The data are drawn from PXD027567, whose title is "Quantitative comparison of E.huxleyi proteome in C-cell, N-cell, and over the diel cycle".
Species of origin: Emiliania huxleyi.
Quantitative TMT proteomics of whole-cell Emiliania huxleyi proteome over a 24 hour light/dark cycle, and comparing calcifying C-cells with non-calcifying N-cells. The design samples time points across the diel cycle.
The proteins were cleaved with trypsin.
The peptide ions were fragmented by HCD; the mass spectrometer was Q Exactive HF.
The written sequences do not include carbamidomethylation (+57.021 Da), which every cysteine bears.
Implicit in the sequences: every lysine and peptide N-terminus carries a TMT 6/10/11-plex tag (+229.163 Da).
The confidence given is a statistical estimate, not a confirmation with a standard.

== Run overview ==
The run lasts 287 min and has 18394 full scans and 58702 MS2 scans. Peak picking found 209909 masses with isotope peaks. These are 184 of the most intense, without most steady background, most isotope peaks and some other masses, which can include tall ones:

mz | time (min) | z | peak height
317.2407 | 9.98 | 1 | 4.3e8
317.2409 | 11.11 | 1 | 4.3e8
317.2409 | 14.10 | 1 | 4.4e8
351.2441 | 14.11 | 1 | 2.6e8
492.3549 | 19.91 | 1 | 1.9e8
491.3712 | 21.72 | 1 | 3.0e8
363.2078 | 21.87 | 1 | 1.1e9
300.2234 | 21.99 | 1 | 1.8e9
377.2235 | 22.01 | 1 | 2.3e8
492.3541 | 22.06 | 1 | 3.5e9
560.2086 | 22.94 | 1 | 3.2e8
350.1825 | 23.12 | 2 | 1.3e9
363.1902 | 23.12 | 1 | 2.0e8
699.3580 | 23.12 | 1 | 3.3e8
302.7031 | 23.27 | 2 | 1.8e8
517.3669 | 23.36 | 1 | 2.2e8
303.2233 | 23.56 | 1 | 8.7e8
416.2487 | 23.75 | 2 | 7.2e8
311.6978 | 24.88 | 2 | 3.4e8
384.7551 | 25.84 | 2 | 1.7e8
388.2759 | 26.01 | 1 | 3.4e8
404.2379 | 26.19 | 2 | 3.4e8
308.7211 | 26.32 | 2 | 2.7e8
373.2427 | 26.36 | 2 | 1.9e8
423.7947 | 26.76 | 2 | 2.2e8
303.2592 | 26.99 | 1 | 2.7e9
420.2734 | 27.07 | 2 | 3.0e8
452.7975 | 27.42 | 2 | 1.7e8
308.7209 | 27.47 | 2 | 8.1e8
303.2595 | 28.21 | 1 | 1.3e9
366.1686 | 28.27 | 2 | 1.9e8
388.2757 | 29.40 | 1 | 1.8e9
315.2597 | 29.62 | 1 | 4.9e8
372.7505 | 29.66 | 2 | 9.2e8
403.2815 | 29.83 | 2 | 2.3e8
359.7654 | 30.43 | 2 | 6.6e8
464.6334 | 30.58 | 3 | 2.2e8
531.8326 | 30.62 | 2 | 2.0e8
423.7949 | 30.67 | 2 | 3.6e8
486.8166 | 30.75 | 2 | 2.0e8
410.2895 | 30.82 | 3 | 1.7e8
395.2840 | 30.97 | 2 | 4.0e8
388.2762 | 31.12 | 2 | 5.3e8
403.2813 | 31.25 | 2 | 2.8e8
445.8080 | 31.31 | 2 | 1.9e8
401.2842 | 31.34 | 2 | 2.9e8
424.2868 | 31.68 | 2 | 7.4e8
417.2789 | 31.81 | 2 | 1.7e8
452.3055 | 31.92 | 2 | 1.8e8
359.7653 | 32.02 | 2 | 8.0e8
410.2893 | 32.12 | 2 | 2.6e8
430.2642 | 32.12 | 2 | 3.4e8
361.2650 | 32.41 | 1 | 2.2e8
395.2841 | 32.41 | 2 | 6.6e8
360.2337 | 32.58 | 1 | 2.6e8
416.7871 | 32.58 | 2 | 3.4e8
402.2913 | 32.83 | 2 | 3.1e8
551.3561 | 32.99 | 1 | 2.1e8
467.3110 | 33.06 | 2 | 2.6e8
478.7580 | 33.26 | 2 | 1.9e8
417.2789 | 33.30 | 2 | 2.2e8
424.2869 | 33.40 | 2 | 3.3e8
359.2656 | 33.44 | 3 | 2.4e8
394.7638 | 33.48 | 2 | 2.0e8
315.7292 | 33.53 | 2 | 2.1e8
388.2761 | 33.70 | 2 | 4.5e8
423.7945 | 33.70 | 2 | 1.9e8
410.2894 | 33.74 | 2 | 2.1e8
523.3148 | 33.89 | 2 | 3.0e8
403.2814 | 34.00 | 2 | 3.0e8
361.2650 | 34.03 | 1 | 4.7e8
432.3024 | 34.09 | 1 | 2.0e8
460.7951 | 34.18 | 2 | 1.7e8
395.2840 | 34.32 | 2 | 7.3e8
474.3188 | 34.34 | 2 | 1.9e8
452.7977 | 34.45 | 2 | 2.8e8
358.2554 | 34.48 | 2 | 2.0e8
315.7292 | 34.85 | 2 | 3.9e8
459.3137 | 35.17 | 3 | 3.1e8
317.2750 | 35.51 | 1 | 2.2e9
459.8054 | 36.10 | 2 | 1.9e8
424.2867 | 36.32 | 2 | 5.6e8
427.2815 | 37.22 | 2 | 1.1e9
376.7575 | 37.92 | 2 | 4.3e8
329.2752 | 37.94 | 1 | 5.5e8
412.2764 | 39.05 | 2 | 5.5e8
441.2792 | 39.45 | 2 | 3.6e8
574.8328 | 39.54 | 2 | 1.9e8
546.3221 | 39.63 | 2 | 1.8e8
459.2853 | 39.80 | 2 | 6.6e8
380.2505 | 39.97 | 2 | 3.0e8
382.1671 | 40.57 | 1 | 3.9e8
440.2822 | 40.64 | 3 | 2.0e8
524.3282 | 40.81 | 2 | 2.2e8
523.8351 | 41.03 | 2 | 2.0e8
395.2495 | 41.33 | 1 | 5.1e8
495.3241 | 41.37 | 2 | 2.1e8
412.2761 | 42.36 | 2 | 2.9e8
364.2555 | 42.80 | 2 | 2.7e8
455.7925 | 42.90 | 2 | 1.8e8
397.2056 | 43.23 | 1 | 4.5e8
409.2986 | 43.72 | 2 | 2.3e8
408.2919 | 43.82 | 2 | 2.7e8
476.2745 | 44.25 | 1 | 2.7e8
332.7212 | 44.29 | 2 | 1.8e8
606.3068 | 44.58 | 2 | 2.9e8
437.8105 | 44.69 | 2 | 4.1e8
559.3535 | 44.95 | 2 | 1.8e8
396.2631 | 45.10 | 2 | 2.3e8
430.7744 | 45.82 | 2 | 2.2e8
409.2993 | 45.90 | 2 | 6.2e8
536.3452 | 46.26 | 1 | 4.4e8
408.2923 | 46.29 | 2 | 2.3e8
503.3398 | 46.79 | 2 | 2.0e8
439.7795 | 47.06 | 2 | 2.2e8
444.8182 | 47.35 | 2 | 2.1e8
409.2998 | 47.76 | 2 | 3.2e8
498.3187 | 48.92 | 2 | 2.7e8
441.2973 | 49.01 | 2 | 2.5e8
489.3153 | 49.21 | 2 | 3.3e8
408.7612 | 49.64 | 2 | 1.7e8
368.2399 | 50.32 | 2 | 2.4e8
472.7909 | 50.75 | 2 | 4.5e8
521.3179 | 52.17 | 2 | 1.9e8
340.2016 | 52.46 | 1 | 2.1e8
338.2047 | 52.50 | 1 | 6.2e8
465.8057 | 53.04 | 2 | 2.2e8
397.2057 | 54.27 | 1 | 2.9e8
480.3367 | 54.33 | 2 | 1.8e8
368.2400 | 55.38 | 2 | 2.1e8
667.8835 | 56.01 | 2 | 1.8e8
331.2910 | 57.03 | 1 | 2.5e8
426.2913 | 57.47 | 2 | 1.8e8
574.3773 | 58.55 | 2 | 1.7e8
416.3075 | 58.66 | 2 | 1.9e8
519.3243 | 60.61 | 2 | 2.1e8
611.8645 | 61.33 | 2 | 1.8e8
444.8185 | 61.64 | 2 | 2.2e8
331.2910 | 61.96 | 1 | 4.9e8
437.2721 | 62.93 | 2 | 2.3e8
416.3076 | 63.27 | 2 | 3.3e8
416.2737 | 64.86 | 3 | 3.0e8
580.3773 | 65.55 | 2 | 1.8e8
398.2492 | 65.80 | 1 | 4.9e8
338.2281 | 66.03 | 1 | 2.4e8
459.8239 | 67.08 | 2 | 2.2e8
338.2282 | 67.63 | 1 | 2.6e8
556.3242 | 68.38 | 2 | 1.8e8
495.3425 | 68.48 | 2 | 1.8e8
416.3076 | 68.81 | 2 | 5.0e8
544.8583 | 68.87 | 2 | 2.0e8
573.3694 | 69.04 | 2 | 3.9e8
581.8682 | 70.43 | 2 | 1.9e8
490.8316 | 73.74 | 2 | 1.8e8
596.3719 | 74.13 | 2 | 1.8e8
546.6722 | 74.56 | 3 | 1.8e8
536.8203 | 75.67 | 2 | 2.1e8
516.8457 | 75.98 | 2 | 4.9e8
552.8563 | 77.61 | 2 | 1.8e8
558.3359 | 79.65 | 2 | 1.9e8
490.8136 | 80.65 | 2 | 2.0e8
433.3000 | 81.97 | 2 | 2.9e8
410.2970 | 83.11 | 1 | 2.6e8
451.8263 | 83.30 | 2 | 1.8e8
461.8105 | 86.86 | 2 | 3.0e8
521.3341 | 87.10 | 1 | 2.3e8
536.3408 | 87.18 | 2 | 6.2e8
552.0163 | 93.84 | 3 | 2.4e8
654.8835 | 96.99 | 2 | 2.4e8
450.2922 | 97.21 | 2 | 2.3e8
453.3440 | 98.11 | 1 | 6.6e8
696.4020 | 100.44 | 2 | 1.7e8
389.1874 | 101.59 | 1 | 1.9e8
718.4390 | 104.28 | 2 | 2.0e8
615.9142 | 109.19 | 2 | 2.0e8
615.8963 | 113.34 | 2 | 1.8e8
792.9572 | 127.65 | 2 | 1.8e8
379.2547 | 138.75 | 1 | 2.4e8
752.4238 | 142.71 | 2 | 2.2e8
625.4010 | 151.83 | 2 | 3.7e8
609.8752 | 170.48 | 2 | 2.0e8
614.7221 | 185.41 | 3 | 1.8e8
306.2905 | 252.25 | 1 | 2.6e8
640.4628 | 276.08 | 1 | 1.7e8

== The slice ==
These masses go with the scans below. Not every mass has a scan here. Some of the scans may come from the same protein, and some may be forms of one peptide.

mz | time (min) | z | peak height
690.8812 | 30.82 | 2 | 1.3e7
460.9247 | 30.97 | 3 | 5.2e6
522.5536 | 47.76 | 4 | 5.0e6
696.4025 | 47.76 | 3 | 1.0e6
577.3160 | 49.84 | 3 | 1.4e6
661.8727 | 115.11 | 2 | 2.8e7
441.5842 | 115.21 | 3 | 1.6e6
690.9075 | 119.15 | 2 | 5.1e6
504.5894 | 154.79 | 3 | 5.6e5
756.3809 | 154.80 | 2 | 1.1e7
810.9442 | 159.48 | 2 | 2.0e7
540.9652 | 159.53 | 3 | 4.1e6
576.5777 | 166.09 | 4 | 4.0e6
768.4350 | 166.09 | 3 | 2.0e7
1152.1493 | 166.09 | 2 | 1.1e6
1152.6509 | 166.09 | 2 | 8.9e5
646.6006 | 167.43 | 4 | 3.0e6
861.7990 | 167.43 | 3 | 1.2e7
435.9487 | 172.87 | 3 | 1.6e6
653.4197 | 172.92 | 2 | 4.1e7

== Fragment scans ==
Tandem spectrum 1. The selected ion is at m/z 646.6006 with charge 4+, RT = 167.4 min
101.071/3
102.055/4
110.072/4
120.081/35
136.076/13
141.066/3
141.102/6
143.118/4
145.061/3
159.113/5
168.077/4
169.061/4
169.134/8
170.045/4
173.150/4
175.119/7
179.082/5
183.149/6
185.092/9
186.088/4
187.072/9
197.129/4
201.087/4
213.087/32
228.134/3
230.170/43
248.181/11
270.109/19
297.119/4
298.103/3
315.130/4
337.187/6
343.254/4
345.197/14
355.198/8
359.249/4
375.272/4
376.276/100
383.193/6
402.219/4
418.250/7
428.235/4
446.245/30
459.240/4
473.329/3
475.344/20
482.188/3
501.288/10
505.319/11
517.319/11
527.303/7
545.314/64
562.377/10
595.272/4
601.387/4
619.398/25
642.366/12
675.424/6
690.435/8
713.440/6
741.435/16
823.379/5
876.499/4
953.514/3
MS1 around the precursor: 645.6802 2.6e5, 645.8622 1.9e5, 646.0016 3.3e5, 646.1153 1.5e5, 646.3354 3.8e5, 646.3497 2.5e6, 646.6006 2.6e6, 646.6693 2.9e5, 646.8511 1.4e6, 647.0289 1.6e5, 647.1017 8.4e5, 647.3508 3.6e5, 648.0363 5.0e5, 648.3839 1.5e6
Assigned peaks:
imm. Q 101.071
imm. E 102.055
SG internal 145.061
GE-H2O internal 169.061
VP-CO internal 169.134
PD-CO internal 185.092
QG internal 186.088
GE internal 187.072
VP internal 197.129
EA internal 201.087
PD internal 213.087
VQ internal 228.134
tag ion 230.170
PDG internal 270.109
QGE-H2O internal 297.119
QGE internal 315.130
b1 345.197
y1-NH3 359.249
y1 376.276
PDGL internal 383.193
a2 418.250
b2-H2O 428.235
b2 446.245
y2 475.344
PDPDG internal 482.188
a3 517.319
b3-H2O 527.303
b3 545.314
y3 562.377
PDPDGL internal 595.272
y4-H2O 601.387
y4 619.398
b4 642.366
y5 690.435
a5 713.440
b5 741.435
y7 876.499
b7 953.514
First choice: DTVPVPDPDGLSGVQGEAGSVK as its M+1 isotope (confident)

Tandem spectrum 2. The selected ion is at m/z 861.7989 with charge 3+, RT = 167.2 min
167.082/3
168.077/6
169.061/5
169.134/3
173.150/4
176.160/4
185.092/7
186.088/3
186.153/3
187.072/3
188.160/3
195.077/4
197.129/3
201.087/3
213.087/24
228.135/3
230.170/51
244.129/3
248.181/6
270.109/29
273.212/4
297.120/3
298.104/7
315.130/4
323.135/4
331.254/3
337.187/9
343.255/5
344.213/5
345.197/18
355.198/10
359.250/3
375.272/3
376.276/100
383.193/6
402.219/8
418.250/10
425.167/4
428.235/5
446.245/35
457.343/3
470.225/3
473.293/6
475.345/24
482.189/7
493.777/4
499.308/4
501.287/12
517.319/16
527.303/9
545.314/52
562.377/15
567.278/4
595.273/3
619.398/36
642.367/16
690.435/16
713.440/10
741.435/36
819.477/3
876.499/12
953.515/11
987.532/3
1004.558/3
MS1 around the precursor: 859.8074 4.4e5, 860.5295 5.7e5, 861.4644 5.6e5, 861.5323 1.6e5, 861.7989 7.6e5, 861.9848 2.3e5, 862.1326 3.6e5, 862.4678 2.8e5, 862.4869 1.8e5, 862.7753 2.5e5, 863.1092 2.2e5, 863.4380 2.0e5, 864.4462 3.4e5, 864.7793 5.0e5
Assigned peaks:
GE-H2O internal 169.061
VP-CO internal 169.134
PD-CO internal 185.092
QG internal 186.088
GE internal 187.072
VP internal 197.129
EA internal 201.087
PD internal 213.087
VQ internal 228.135
tag ion 230.170
SGV internal 244.129
PDG internal 270.109
QGE-H2O internal 297.120
QGE internal 315.130
b1 345.197
y1-NH3 359.250
y1 376.276
PDGL internal 383.193
a2 418.250
PDPD internal 425.167
b2-H2O 428.235
b2 446.245
PDGLS internal 470.225
y2 475.345
PDPDG internal 482.189
y8-H2O^2 493.777
a3 517.319
b3-H2O 527.303
b3 545.314
y3 562.377
PDPDGL internal 595.273
y4 619.398
b4 642.367
y5 690.435
a5 713.440
b5 741.435
y6 819.477
y7 876.499
b7 953.515
y8-NH3 987.532
y8 1004.558
First choice: DTVPVPDPDGLSGVQGEAGSVK as its M+1 isotope (confident)

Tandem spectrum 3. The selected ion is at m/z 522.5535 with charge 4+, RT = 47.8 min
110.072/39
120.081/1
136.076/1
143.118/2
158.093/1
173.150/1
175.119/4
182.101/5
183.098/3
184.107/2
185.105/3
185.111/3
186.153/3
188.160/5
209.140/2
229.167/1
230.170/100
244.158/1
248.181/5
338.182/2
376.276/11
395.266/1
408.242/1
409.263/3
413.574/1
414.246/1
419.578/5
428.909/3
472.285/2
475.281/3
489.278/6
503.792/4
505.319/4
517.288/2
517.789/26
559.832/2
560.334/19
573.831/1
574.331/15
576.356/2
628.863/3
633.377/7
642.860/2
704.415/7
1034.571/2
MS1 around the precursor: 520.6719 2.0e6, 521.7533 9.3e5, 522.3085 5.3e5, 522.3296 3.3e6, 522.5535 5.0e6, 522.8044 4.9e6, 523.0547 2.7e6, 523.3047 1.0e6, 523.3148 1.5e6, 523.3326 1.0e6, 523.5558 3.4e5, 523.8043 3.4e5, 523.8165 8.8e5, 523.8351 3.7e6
Assigned peaks:
imm. H 110.072
tag ion 230.170
y2-H2O^2 244.158
y1 376.276
b3^2 409.263
b7^3 428.909
b4^2 489.278
y2 505.319
b5^2 517.789
b6^2 574.331
y3 576.356
y4 633.377
b7^2 642.860
y5 704.415
b5 1034.571
First choice: KTECGIHVAGAEK (confident)

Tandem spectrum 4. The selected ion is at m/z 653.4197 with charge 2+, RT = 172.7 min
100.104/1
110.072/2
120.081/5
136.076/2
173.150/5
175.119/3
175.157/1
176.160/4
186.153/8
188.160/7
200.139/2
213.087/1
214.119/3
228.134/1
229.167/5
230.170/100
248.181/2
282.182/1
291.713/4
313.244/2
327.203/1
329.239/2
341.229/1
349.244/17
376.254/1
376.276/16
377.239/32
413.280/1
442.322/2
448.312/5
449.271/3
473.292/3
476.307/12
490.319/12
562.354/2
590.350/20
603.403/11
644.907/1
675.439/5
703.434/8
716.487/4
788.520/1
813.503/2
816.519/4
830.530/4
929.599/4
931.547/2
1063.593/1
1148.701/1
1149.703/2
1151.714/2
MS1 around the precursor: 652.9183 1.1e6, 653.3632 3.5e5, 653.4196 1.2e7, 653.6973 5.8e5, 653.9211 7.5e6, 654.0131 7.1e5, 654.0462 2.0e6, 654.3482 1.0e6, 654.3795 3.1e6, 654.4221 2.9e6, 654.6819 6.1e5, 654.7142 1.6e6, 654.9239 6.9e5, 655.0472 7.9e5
Assigned peaks:
imm. F 120.081
NL-CO internal 200.139
VN internal 214.119
NL internal 228.134
tag ion 230.170
VNL internal 327.203
a1 349.244
y1 376.276
b1 377.239
a2 448.312
y2-NH3 473.292
b2 476.307
y2 490.319
a3 562.354
b3 590.350
y3 603.403
prec-NH3^2 644.907
a4 675.439
b4 703.434
y4 716.487
a5 788.520
y5-NH3 813.503
b5 816.519
y5 830.530
y6 929.599
First choice: FVNLLNK (confident)

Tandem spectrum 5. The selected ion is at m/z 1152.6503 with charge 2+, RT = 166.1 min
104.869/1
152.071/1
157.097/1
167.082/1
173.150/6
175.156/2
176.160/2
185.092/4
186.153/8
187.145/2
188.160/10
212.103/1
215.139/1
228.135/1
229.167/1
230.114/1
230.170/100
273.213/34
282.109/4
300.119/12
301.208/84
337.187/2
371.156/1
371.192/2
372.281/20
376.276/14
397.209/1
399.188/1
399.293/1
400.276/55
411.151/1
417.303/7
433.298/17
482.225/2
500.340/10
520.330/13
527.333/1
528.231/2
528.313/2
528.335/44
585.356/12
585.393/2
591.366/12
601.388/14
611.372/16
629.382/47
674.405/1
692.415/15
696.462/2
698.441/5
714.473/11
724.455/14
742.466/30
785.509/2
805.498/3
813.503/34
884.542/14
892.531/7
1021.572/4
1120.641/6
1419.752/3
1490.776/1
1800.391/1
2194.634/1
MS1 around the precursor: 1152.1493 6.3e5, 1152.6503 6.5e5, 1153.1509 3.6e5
Assigned peaks:
PS-CO internal 157.097
PS-H2O internal 167.082
PS internal 185.092
TL-CO internal 187.145
QT-H2O internal 212.103
TL internal 215.139
VQ internal 228.135
QT internal 230.114
tag ion 230.170
a1 273.213
PSD-H2O internal 282.109
PSD internal 300.119
b1 301.208
APSD internal 371.156
a2 372.281
y1 376.276
PSDV internal 399.188
b2 400.276
y2 433.298
a3 500.340
y3 520.330
PSDVE internal 528.231
b3 528.335
y4 591.366
a4 601.388
b4-H2O 611.372
b4 629.382
y5-H2O 674.405
y5 692.415
a5 714.473
b5-H2O 724.455
b5 742.466
a6 785.509
y6 805.498
b6 813.503
b7 884.542
y7 892.531
y8 1021.572
y9 1120.641
y12 1419.752
First choice: AVQTLAAPSDVESLTASGK as its M+1 isotope (confident)

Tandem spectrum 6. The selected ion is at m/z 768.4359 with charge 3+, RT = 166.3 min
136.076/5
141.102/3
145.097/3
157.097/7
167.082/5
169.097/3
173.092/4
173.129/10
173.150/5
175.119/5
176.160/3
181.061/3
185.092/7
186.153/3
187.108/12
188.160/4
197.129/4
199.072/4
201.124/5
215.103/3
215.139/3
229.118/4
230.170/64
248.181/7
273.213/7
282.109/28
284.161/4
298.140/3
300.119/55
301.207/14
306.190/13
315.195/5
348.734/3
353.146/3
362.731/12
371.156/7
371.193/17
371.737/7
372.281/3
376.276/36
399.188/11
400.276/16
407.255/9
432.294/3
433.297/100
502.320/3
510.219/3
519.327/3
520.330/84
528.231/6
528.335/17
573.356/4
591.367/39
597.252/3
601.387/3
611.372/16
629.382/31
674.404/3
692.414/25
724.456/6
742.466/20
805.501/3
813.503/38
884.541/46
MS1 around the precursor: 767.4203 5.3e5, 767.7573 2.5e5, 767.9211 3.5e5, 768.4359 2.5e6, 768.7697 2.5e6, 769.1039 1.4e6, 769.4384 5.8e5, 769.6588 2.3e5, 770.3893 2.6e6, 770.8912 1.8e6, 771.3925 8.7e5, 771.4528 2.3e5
Assigned peaks:
AP-CO internal 141.102
TA-CO internal 145.097
PS-CO internal 157.097
PS-H2O internal 167.082
AP internal 169.097
TA internal 173.092
SL-CO internal 173.129
PS internal 185.092
DV-CO internal 187.108
TL-H2O internal 197.129
SL internal 201.124
DV internal 215.103
TL internal 215.139
VE internal 229.118
tag ion 230.170
a1 273.213
PSD-H2O internal 282.109
PSD internal 300.119
b1 301.207
APSD internal 371.156
a2 372.281
y1 376.276
PSDV internal 399.188
b2 400.276
y2 433.297
y3-H2O 502.320
y3 520.330
PSDVE internal 528.231
b3 528.335
y4-H2O 573.356
y4 591.367
a4 601.387
b4-H2O 611.372
b4 629.382
y5-H2O 674.404
y5 692.414
b5-H2O 724.456
b5 742.466
y6 805.501
b6 813.503
b7 884.541
First choice: AVQTLAAPSDVESLTASGK (confident)

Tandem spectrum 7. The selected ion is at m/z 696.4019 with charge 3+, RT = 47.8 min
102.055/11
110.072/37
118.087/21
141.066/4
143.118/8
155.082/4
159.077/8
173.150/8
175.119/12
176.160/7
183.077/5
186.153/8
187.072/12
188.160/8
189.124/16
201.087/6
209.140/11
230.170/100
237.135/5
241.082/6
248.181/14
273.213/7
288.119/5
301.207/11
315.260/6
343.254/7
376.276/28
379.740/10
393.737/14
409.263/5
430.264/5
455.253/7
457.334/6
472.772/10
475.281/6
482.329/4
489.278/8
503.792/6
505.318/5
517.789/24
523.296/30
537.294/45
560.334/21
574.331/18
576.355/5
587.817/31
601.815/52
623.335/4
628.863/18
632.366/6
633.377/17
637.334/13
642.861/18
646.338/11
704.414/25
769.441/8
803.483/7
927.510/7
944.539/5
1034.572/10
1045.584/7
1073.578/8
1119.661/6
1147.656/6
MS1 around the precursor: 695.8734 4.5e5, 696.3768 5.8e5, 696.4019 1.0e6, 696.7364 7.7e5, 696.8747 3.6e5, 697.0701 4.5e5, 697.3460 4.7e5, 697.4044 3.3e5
Same neutral mass as scan 3, in a different charge state and at about the same time. Recurring here: that scan's b5^2, b6^2, b7^2, y1, y2, y3, y4 and y5.
Assigned peaks:
imm. E 102.055
imm. H 110.072
tag ion 230.170
y1 376.276
b3^2 409.263
b4^2 489.278
y2 505.318
b5^2 517.789
b6^2 574.331
y3 576.355
y4 633.377
b7^2 642.861
y5 704.414
y6 803.483
b5 1034.572
a6 1119.661
b6 1147.656
First choice: KTECGIHVAGAEK (confident)

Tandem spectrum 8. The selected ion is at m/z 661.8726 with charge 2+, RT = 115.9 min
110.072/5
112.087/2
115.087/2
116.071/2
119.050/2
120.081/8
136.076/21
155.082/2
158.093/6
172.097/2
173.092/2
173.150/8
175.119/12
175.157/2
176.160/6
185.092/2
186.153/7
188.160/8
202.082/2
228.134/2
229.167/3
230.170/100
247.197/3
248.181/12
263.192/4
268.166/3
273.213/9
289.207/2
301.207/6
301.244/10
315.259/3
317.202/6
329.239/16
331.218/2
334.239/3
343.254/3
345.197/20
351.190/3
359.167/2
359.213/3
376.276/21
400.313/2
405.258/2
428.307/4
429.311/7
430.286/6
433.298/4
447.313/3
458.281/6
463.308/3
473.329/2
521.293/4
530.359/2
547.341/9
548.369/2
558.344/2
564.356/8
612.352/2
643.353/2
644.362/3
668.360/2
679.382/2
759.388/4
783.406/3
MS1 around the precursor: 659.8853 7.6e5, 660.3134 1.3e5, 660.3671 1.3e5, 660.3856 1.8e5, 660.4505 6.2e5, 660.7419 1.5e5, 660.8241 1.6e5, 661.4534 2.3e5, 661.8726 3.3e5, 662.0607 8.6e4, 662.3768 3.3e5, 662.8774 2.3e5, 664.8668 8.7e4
Assigned peaks:
tag ion 230.170
a1 317.202
b1 345.197
y1 376.276
a2 430.286
b2 458.281
y2 463.308
y3 564.356
b3 644.362
y4 679.382
b4 759.388
First choice: DLWDTSK (confident)

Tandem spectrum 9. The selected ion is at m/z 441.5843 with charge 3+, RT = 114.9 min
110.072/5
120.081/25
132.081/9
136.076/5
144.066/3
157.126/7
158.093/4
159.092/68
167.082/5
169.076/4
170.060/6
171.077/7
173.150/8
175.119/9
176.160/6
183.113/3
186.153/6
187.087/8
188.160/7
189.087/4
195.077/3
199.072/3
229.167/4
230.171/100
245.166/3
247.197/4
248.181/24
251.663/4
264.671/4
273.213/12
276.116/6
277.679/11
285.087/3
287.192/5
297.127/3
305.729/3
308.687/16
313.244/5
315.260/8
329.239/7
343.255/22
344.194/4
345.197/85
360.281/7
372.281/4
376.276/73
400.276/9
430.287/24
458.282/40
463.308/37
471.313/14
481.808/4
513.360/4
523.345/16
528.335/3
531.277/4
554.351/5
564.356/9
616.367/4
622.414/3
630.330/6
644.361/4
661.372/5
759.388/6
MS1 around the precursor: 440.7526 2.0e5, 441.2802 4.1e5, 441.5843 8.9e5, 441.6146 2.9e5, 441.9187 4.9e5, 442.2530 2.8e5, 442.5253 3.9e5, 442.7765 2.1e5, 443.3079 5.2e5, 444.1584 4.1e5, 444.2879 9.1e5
The same neutral mass as scan 8, at another charge. Recurring here: scan 8's b1, b2, b3, b4, y1, y2 and y3.
Assigned peaks:
imm. W 159.092
TS-H2O internal 171.077
TS internal 189.087
tag ion 230.171
b1 345.197
y1 376.276
a2 430.287
b2 458.282
y2 463.308
y3 564.356
a3 616.367
b3 644.361
y4-H2O 661.372
b4 759.388
First choice: DLWDTSK (confident)

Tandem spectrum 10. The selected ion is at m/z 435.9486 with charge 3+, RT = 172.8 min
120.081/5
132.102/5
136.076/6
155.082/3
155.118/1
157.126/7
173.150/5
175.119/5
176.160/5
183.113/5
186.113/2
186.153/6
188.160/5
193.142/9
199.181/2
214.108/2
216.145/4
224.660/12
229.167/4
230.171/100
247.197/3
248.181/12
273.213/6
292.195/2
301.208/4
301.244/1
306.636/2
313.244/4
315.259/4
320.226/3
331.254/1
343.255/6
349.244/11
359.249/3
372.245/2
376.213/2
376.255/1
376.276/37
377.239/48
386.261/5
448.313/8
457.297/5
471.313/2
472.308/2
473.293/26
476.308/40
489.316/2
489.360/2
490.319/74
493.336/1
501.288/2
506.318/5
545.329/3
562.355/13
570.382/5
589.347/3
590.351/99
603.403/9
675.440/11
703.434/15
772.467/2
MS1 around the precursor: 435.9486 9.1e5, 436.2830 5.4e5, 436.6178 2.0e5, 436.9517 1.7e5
Same neutral mass as scan 4, at another charge and at about the same time. Recurring here: scan 4's b1, b2, b3, b4, y1, y2 and y3.
Assigned peaks:
imm. F 120.081
tag ion 230.171
a1 349.244
y1-NH3 359.249
y1 376.276
b1 377.239
a2 448.313
y2-H2O 472.308
y2-NH3 473.293
b2 476.308
y2 490.319
a3 562.355
b3 590.351
y3 603.403
a4 675.440
b4 703.434
First choice: FVNLLNK (confident)

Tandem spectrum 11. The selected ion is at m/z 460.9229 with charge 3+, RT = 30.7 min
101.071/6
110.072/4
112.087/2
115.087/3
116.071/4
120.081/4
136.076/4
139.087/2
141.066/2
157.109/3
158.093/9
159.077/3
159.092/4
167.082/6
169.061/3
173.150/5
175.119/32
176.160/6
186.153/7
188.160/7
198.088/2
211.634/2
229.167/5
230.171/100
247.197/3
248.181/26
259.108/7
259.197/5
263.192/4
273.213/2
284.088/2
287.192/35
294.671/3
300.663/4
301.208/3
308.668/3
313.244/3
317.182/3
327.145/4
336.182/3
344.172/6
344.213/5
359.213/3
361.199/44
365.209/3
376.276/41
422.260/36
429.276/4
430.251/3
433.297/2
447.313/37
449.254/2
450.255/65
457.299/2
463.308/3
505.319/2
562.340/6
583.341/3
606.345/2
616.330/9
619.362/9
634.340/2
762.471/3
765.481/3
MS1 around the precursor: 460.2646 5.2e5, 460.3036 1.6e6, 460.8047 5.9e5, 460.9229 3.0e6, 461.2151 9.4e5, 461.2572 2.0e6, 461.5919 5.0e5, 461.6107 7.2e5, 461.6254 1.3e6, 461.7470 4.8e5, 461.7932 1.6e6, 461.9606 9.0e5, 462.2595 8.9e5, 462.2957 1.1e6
Assigned peaks:
imm. Q 101.071
imm. Y 136.076
tag ion 230.171
a1 259.197
b1 287.192
y5-H2O^2 365.209
y1 376.276
a2 422.260
y2 447.313
b2 450.255
y3 562.340
a4 606.345
b4-H2O 616.330
y4 619.362
b4 634.340
First choice: GYPSQGDAK (confident)

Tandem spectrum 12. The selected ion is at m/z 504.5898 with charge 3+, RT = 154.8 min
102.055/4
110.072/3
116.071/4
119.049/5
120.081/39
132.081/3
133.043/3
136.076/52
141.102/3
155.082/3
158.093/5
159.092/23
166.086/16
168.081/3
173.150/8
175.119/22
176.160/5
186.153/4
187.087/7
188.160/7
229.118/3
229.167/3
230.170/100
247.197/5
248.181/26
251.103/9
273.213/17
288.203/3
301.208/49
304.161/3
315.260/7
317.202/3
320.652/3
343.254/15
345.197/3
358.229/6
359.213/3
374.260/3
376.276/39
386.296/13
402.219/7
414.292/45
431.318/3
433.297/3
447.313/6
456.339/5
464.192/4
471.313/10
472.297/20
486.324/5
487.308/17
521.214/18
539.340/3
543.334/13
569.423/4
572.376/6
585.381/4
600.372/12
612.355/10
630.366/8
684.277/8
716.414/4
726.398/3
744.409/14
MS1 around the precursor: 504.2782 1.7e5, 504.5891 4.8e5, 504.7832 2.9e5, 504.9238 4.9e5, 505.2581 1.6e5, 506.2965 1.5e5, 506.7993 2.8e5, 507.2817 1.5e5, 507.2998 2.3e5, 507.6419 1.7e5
Assigned peaks:
imm. E 102.055
imm. C(cam) 133.043
imm. Y 136.076
y1-NH3 158.093
imm. W 159.092
y1 175.119
tag ion 230.170
a1 273.213
b1 301.208
y2 304.161
a2 386.296
b2 414.292
y3 464.192
y4 521.214
a3 572.376
b3 600.372
y5 684.277
First choice: AIWLDYGCER (confident)

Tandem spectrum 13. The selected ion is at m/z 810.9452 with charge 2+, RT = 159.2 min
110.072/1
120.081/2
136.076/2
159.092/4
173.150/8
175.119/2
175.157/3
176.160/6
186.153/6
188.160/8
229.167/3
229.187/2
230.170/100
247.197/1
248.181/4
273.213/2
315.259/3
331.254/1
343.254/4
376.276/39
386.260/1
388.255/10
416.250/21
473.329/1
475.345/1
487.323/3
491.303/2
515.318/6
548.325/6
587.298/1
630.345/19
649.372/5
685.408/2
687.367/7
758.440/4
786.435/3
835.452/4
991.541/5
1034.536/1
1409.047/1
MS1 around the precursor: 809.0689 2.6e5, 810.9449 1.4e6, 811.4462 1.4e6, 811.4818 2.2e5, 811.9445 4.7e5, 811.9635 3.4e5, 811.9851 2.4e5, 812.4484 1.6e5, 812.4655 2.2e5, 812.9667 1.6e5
Assigned peaks:
imm. W 159.092
tag ion 230.170
y1 376.276
a1 388.255
b1 416.250
a2 487.323
y2 491.303
b2 515.318
y3 548.325
b3 630.345
y4 649.372
b4 687.367
a5 758.440
b5 786.435
y5 835.452
y7 991.541
First choice: WVDGVWTGDK (confident)

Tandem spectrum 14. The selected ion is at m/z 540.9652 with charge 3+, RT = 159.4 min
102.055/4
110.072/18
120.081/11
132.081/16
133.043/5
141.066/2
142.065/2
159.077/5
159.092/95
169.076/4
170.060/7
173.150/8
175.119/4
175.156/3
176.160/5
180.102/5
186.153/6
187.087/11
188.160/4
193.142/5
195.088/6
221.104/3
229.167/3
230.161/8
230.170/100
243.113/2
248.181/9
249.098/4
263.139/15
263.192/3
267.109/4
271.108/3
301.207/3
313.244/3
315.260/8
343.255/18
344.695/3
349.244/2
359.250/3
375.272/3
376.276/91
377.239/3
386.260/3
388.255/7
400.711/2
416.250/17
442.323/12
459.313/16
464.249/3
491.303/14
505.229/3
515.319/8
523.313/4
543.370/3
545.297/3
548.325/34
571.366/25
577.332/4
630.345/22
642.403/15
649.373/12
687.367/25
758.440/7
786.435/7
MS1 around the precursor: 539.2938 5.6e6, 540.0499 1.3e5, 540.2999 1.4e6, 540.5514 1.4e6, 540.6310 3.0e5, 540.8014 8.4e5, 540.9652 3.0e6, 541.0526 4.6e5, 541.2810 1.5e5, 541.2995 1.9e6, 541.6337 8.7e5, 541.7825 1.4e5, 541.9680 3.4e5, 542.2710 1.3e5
The same neutral mass as scan 13, in a different charge state and at about the same time. The peaks in common include that scan's b2, b3, b4, b5, y1, y2, y3 and y4.
Assigned peaks:
TG-H2O internal 141.066
TG internal 159.077
imm. W 159.092
tag ion 230.170
y1-NH3 359.250
y1 376.276
a1 388.255
b1 416.250
y2 491.303
b2 515.319
y3 548.325
b3 630.345
y4 649.373
b4 687.367
a5 758.440
b5 786.435
First choice: WVDGVWTGDK (confident)

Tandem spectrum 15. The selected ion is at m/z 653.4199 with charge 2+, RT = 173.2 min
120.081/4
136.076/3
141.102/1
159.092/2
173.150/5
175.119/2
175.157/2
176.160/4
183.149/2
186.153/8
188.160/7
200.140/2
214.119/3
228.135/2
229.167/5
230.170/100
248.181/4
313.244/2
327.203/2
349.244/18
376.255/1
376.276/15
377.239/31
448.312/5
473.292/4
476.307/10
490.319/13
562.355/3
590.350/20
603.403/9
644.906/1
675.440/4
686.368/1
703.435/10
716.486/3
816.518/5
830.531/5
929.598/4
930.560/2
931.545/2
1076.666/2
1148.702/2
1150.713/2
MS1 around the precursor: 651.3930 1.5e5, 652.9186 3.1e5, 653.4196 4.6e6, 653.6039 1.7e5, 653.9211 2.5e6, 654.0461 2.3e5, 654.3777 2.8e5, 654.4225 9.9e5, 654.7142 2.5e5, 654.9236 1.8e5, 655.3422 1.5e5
The same precursor as scan 4. Recurring here: scan 4's b4, b5, y1, y2, y3, y4, y5 and y6.
Assigned peaks:
imm. F 120.081
NL-CO internal 200.140
VN internal 214.119
NL internal 228.135
tag ion 230.170
VNL internal 327.203
a1 349.244
y1 376.276
b1 377.239
a2 448.312
y2-NH3 473.292
b2 476.307
y2 490.319
a3 562.355
b3 590.350
y3 603.403
prec-NH3^2 644.906
a4 675.440
b4 703.435
y4 716.486
b5 816.518
y5 830.531
y6 929.598
b6 930.560
First choice: FVNLLNK (confident)

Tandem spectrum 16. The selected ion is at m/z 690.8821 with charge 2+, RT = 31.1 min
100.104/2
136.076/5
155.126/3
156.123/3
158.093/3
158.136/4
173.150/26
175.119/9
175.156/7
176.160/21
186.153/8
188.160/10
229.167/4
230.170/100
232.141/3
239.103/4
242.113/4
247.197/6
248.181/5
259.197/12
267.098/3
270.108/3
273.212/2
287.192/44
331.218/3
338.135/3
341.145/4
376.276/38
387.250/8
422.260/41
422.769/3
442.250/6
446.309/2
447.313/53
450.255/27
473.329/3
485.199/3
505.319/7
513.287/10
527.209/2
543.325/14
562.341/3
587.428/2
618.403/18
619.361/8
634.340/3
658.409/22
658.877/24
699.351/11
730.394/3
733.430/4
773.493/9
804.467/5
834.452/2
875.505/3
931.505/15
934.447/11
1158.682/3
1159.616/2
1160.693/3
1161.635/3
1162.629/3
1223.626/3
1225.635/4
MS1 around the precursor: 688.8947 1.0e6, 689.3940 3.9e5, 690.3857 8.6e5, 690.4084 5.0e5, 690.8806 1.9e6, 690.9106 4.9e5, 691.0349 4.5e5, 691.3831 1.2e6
Same neutral mass as scan 11, in a different charge state and at about the same time. Shared peaks include scan 11's b1, b2, b4, y1, y2, y3 and y4.
Assigned peaks:
imm. Y 136.076
tag ion 230.170
a1 259.197
b1 287.192
y1 376.276
a2 422.260
y2 447.313
b2 450.255
PSQGD internal 485.199
y3 562.341
y4 619.361
b4 634.340
y5-NH3 730.394
y6 834.452
y7 931.505
b7 934.447
First choice: GYPSQGDAK (confident)

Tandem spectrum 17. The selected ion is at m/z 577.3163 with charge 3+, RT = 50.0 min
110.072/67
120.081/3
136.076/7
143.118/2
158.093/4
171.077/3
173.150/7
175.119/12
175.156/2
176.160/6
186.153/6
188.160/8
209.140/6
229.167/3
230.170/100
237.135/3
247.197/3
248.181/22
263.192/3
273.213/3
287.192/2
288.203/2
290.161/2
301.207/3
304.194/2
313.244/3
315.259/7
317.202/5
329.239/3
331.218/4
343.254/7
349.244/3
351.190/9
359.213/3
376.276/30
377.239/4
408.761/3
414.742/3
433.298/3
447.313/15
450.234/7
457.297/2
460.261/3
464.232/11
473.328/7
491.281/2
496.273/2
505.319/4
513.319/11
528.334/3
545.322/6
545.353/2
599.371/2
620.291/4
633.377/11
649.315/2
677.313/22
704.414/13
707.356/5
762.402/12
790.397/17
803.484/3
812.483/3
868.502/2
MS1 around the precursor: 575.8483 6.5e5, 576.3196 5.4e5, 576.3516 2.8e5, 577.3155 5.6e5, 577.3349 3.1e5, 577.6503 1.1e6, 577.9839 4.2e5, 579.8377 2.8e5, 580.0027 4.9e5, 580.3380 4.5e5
Compared with scan 7, the neutral mass is about 357.26 Da lighter. Recurring here: scan 7's y1, y2, y4, y5 and y6. Moved by the same mass, divided by the ion's charge: scan 7's b5 to 677.313 (b4 here), b6 to 790.397 (b5 here), b7^2 to 464.232 (b6^2 here).
Assigned peaks:
imm. H 110.072
tag ion 230.170
b1 331.218
y1 376.276
b2 460.261
b6^2 464.232
y2 505.319
b3 620.291
y4 633.377
a4 649.315
b4 677.313
y5 704.414
a5 762.402
b5 790.397
y6 803.484
First choice: TECGIHVAGAEK (confident)

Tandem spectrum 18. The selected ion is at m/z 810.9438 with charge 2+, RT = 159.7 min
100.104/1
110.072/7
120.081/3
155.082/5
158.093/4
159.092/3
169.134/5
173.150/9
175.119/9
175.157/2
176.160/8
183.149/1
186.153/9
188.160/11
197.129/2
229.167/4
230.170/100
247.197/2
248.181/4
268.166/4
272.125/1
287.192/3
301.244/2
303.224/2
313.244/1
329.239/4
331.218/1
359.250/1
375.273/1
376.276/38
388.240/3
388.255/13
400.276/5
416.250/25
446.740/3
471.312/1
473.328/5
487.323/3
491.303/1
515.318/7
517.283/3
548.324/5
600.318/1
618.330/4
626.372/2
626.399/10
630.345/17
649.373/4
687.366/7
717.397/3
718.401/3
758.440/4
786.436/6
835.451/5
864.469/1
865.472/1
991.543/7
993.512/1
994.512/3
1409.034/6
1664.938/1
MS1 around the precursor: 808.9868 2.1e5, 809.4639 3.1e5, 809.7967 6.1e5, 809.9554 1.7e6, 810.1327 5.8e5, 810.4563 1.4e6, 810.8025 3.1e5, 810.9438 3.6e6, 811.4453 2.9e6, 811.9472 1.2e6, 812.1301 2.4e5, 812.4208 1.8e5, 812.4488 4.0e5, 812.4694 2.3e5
The same neutral mass as scan 14, at another charge and at about the same time. Recurring here: scan 14's b2, b3, b4, b5, y1, y2, y3 and y4.
Assigned peaks:
imm. W 159.092
tag ion 230.170
VDG internal 272.125
y1-NH3 359.250
y1 376.276
a1 388.255
b1 416.250
a2 487.323
y2 491.303
b2 515.318
y3 548.324
b3 630.345
y4 649.373
b4 687.366
a5 758.440
b5 786.436
y5 835.451
y7 991.543
First choice: WVDGVWTGDK (confident)

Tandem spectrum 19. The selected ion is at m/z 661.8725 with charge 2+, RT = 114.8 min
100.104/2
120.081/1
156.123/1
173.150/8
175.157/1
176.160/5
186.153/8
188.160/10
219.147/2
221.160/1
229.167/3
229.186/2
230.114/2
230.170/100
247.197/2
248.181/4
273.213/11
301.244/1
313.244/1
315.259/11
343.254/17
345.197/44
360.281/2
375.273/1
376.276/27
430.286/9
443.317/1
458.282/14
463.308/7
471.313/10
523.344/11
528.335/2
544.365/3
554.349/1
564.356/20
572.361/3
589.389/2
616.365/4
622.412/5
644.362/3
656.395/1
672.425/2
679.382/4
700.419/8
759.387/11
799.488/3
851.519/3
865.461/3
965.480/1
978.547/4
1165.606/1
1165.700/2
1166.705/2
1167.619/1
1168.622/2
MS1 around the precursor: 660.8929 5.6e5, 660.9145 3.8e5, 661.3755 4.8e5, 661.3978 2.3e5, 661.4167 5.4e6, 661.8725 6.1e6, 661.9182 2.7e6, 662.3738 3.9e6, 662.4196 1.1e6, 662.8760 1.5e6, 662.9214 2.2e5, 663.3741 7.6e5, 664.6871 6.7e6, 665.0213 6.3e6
The same precursor as scan 8. Recurring here: that scan's b1, b2, b3, b4, y1, y2, y3 and y4.
Assigned peaks:
tag ion 230.170
b1 345.197
y1 376.276
a2 430.286
b2 458.282
y2 463.308
y3 564.356
a3 616.365
b3 644.362
y4 679.382
b4 759.387
y5 865.461
y6 978.547
First choice: DLWDTSK (confident)
Probably mixed in: LQTQVFK [z=2] - b2 471.313, y2 523.344, b3 572.361, y3 622.412, b4 700.419, b5 799.488, y5 851.519

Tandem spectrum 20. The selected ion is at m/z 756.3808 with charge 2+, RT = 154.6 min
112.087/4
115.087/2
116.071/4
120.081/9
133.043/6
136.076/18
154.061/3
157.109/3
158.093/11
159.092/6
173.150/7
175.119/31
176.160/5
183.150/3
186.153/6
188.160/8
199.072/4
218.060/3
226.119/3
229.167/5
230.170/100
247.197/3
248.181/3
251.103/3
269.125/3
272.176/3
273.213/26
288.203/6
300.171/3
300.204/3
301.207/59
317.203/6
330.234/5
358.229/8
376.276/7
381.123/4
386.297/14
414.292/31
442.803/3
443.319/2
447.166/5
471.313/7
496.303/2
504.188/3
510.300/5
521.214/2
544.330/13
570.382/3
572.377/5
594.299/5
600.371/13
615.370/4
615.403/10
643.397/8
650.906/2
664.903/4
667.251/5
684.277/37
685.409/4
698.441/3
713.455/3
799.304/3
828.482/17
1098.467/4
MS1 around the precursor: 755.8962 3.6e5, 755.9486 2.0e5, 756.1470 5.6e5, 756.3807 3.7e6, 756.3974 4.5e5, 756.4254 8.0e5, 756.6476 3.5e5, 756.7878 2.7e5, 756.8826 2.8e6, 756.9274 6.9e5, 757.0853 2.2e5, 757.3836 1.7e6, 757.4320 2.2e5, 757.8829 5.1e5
Same neutral mass as scan 12, in a different charge state and at about the same time. Recurring here: that scan's b1, b2, b3, y1, y4 and y5.
Assigned peaks:
imm. R-NH3 112.087
imm. C(cam) 133.043
imm. Y 136.076
y1-H2O 157.109
y1-NH3 158.093
imm. W 159.092
y1 175.119
GC internal 218.060
tag ion 230.170
IW-CO internal 272.176
a1 273.213
IW internal 300.171
b1 301.207
YGC internal 381.123
a2 386.297
b2 414.292
y3-NH3 447.166
y4-NH3 504.188
y4 521.214
a3 572.377
b3 600.371
y5-NH3 667.251
y5 684.277
b4 713.455
y6 799.304
b5 828.482
y8 1098.467
First choice: AIWLDYGCER (confident)

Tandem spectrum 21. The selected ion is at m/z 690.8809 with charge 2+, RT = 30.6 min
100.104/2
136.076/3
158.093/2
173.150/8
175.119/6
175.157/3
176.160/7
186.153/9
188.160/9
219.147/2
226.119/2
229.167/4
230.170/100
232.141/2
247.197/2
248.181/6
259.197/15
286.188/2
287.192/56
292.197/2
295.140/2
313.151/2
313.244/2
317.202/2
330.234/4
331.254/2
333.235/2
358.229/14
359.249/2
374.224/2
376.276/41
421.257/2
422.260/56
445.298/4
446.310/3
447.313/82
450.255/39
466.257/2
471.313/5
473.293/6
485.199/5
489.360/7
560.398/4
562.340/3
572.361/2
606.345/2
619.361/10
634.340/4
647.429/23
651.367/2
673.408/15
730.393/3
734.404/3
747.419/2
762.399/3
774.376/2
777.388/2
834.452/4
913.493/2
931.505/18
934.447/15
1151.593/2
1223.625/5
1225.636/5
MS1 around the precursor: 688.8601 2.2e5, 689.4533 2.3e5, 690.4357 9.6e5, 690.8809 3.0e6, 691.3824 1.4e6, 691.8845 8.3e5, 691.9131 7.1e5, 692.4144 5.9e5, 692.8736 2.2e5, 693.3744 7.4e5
Same neutral mass as scan 11, at another charge and at about the same time. Recurring here: scan 11's b1, b2, b4, y1, y2, y3 and y4.
Assigned peaks:
imm. Y 136.076
tag ion 230.170
a1 259.197
b1 287.192
PSQ-H2O internal 295.140
PSQ internal 313.151
y1-NH3 359.249
y1 376.276
a2 422.260
y2 447.313
b2 450.255
y7^2 466.257
PSQGD internal 485.199
y3 562.340
a4 606.345
y4 619.361
b4 634.340
y5-NH3 730.393
a5 734.404
y5 747.419
b5 762.399
y6 834.452
y7-H2O 913.493
y7 931.505
b7 934.447
First choice: GYPSQGDAK (confident)

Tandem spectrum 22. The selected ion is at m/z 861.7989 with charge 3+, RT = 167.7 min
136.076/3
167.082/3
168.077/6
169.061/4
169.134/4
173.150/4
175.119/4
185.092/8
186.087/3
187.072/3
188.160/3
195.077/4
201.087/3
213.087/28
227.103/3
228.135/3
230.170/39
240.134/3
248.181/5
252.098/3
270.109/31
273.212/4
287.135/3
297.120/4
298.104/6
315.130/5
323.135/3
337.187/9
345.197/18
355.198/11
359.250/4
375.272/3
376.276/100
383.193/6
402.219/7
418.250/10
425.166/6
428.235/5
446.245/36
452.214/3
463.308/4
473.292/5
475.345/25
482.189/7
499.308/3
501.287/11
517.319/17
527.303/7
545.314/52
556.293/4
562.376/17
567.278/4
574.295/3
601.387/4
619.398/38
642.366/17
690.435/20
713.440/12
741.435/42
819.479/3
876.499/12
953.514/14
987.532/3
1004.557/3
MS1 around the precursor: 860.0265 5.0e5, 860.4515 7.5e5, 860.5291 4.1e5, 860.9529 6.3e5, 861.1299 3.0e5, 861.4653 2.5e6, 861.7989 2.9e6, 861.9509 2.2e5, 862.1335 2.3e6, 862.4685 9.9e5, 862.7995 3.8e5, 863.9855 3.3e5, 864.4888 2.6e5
Assigned peaks:
GE-H2O internal 169.061
PD-CO internal 185.092
QG internal 186.087
GE internal 187.072
EA internal 201.087
PD internal 213.087
VQ internal 228.135
tag ion 230.170
PDG internal 270.109
QGE-H2O internal 297.120
QGE internal 315.130
b1 345.197
y1-NH3 359.250
y1 376.276
PDGL internal 383.193
a2 418.250
PDPD internal 425.166
b2-H2O 428.235
b2 446.245
y2 475.345
PDPDG internal 482.189
a3 517.319
b3-H2O 527.303
b3 545.314
y3 562.376
y4-H2O 601.387
y4 619.398
b4 642.366
y5 690.435
a5 713.440
b5 741.435
y6 819.479
y7 876.499
b7 953.514
y8-NH3 987.532
y8 1004.557
First choice: DTVPVPDPDGLSGVQGEAGSVK as its M+1 isotope (confident)

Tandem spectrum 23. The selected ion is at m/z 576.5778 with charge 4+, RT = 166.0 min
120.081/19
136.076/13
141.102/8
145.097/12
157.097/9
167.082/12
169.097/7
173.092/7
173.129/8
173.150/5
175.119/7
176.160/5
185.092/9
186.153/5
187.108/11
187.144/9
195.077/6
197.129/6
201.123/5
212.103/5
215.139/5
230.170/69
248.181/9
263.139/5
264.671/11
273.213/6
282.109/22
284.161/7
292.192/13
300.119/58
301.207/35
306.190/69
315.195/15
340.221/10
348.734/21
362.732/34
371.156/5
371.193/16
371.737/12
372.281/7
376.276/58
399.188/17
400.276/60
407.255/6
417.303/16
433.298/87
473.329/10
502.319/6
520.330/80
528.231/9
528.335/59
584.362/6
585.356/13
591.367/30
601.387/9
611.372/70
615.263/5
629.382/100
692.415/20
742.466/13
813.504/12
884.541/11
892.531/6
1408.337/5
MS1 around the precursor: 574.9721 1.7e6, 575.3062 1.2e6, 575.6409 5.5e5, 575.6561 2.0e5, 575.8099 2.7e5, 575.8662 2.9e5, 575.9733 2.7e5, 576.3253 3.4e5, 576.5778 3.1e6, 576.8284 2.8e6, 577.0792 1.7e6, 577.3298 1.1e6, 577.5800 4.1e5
Same neutral mass as scan 6, in a different charge state and at about the same time. Shared peaks include scan 6's b5, b6, b7, y1, y2, y3, y4 and y5.
Assigned peaks:
AP-CO internal 141.102
TA-CO internal 145.097
PS-CO internal 157.097
PS-H2O internal 167.082
AP internal 169.097
TA internal 173.092
SL-CO internal 173.129
PS internal 185.092
TL-CO internal 187.144
TL-H2O internal 197.129
SL internal 201.123
TL internal 215.139
tag ion 230.170
a1 273.213
PSD-H2O internal 282.109
PSD internal 300.119
b1 301.207
APSD internal 371.156
a2 372.281
y1 376.276
PSDV internal 399.188
b2 400.276
y2 433.298
y3-H2O 502.319
y3 520.330
PSDVE internal 528.231
b3 528.335
y4 591.367
a4 601.387
b4-H2O 611.372
PSDVES internal 615.263
b4 629.382
y5 692.415
b5 742.466
b6 813.504
b7 884.541
y7 892.531
First choice: AVQTLAAPSDVESLTASGK (confident)

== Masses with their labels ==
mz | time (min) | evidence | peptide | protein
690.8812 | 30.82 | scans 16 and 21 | GYPSQGDAK | PAPR
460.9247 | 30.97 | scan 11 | GYPSQGDAK | PAPR
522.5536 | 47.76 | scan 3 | KTECGIHVAGAEK | PAPR
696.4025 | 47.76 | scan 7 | KTECGIHVAGAEK | PAPR
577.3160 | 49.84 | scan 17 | TECGIHVAGAEK | PAPR
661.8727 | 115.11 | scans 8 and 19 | DLWDTSK | PAPR
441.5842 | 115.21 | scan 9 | DLWDTSK | PAPR
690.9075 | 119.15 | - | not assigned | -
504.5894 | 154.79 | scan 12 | AIWLDYGCER | PAPR
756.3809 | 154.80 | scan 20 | AIWLDYGCER | PAPR
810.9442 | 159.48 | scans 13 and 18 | WVDGVWTGDK | PAPR
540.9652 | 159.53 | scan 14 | WVDGVWTGDK | PAPR
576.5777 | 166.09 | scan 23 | AVQTLAAPSDVESLTASGK | PAPR
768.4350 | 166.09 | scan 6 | AVQTLAAPSDVESLTASGK | PAPR
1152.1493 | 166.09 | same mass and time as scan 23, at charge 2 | AVQTLAAPSDVESLTASGK | PAPR
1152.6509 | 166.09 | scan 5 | AVQTLAAPSDVESLTASGK as its M+1 isotope | PAPR
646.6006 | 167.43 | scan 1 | DTVPVPDPDGLSGVQGEAGSVK as its M+1 isotope | PAPR
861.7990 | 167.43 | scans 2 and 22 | DTVPVPDPDGLSGVQGEAGSVK as its M+1 isotope | PAPR
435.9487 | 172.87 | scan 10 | FVNLLNK | PAPR
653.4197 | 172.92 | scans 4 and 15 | FVNLLNK | PAPR

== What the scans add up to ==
- Scans 1, 2, 3, 4, 5, 6, 7, 8, 9, 10, 11, 12, 13, 14, 15, 16, 17, 18, 19, 20, 21, 22 and 23: 9 peptides of 3'-phosphoadenosine 5'-phosphosulfate reductase (PAPR, R1F9I6). These scans cover residues 247-297, 301-307, 312-324 and 329-354 of its 449 residues.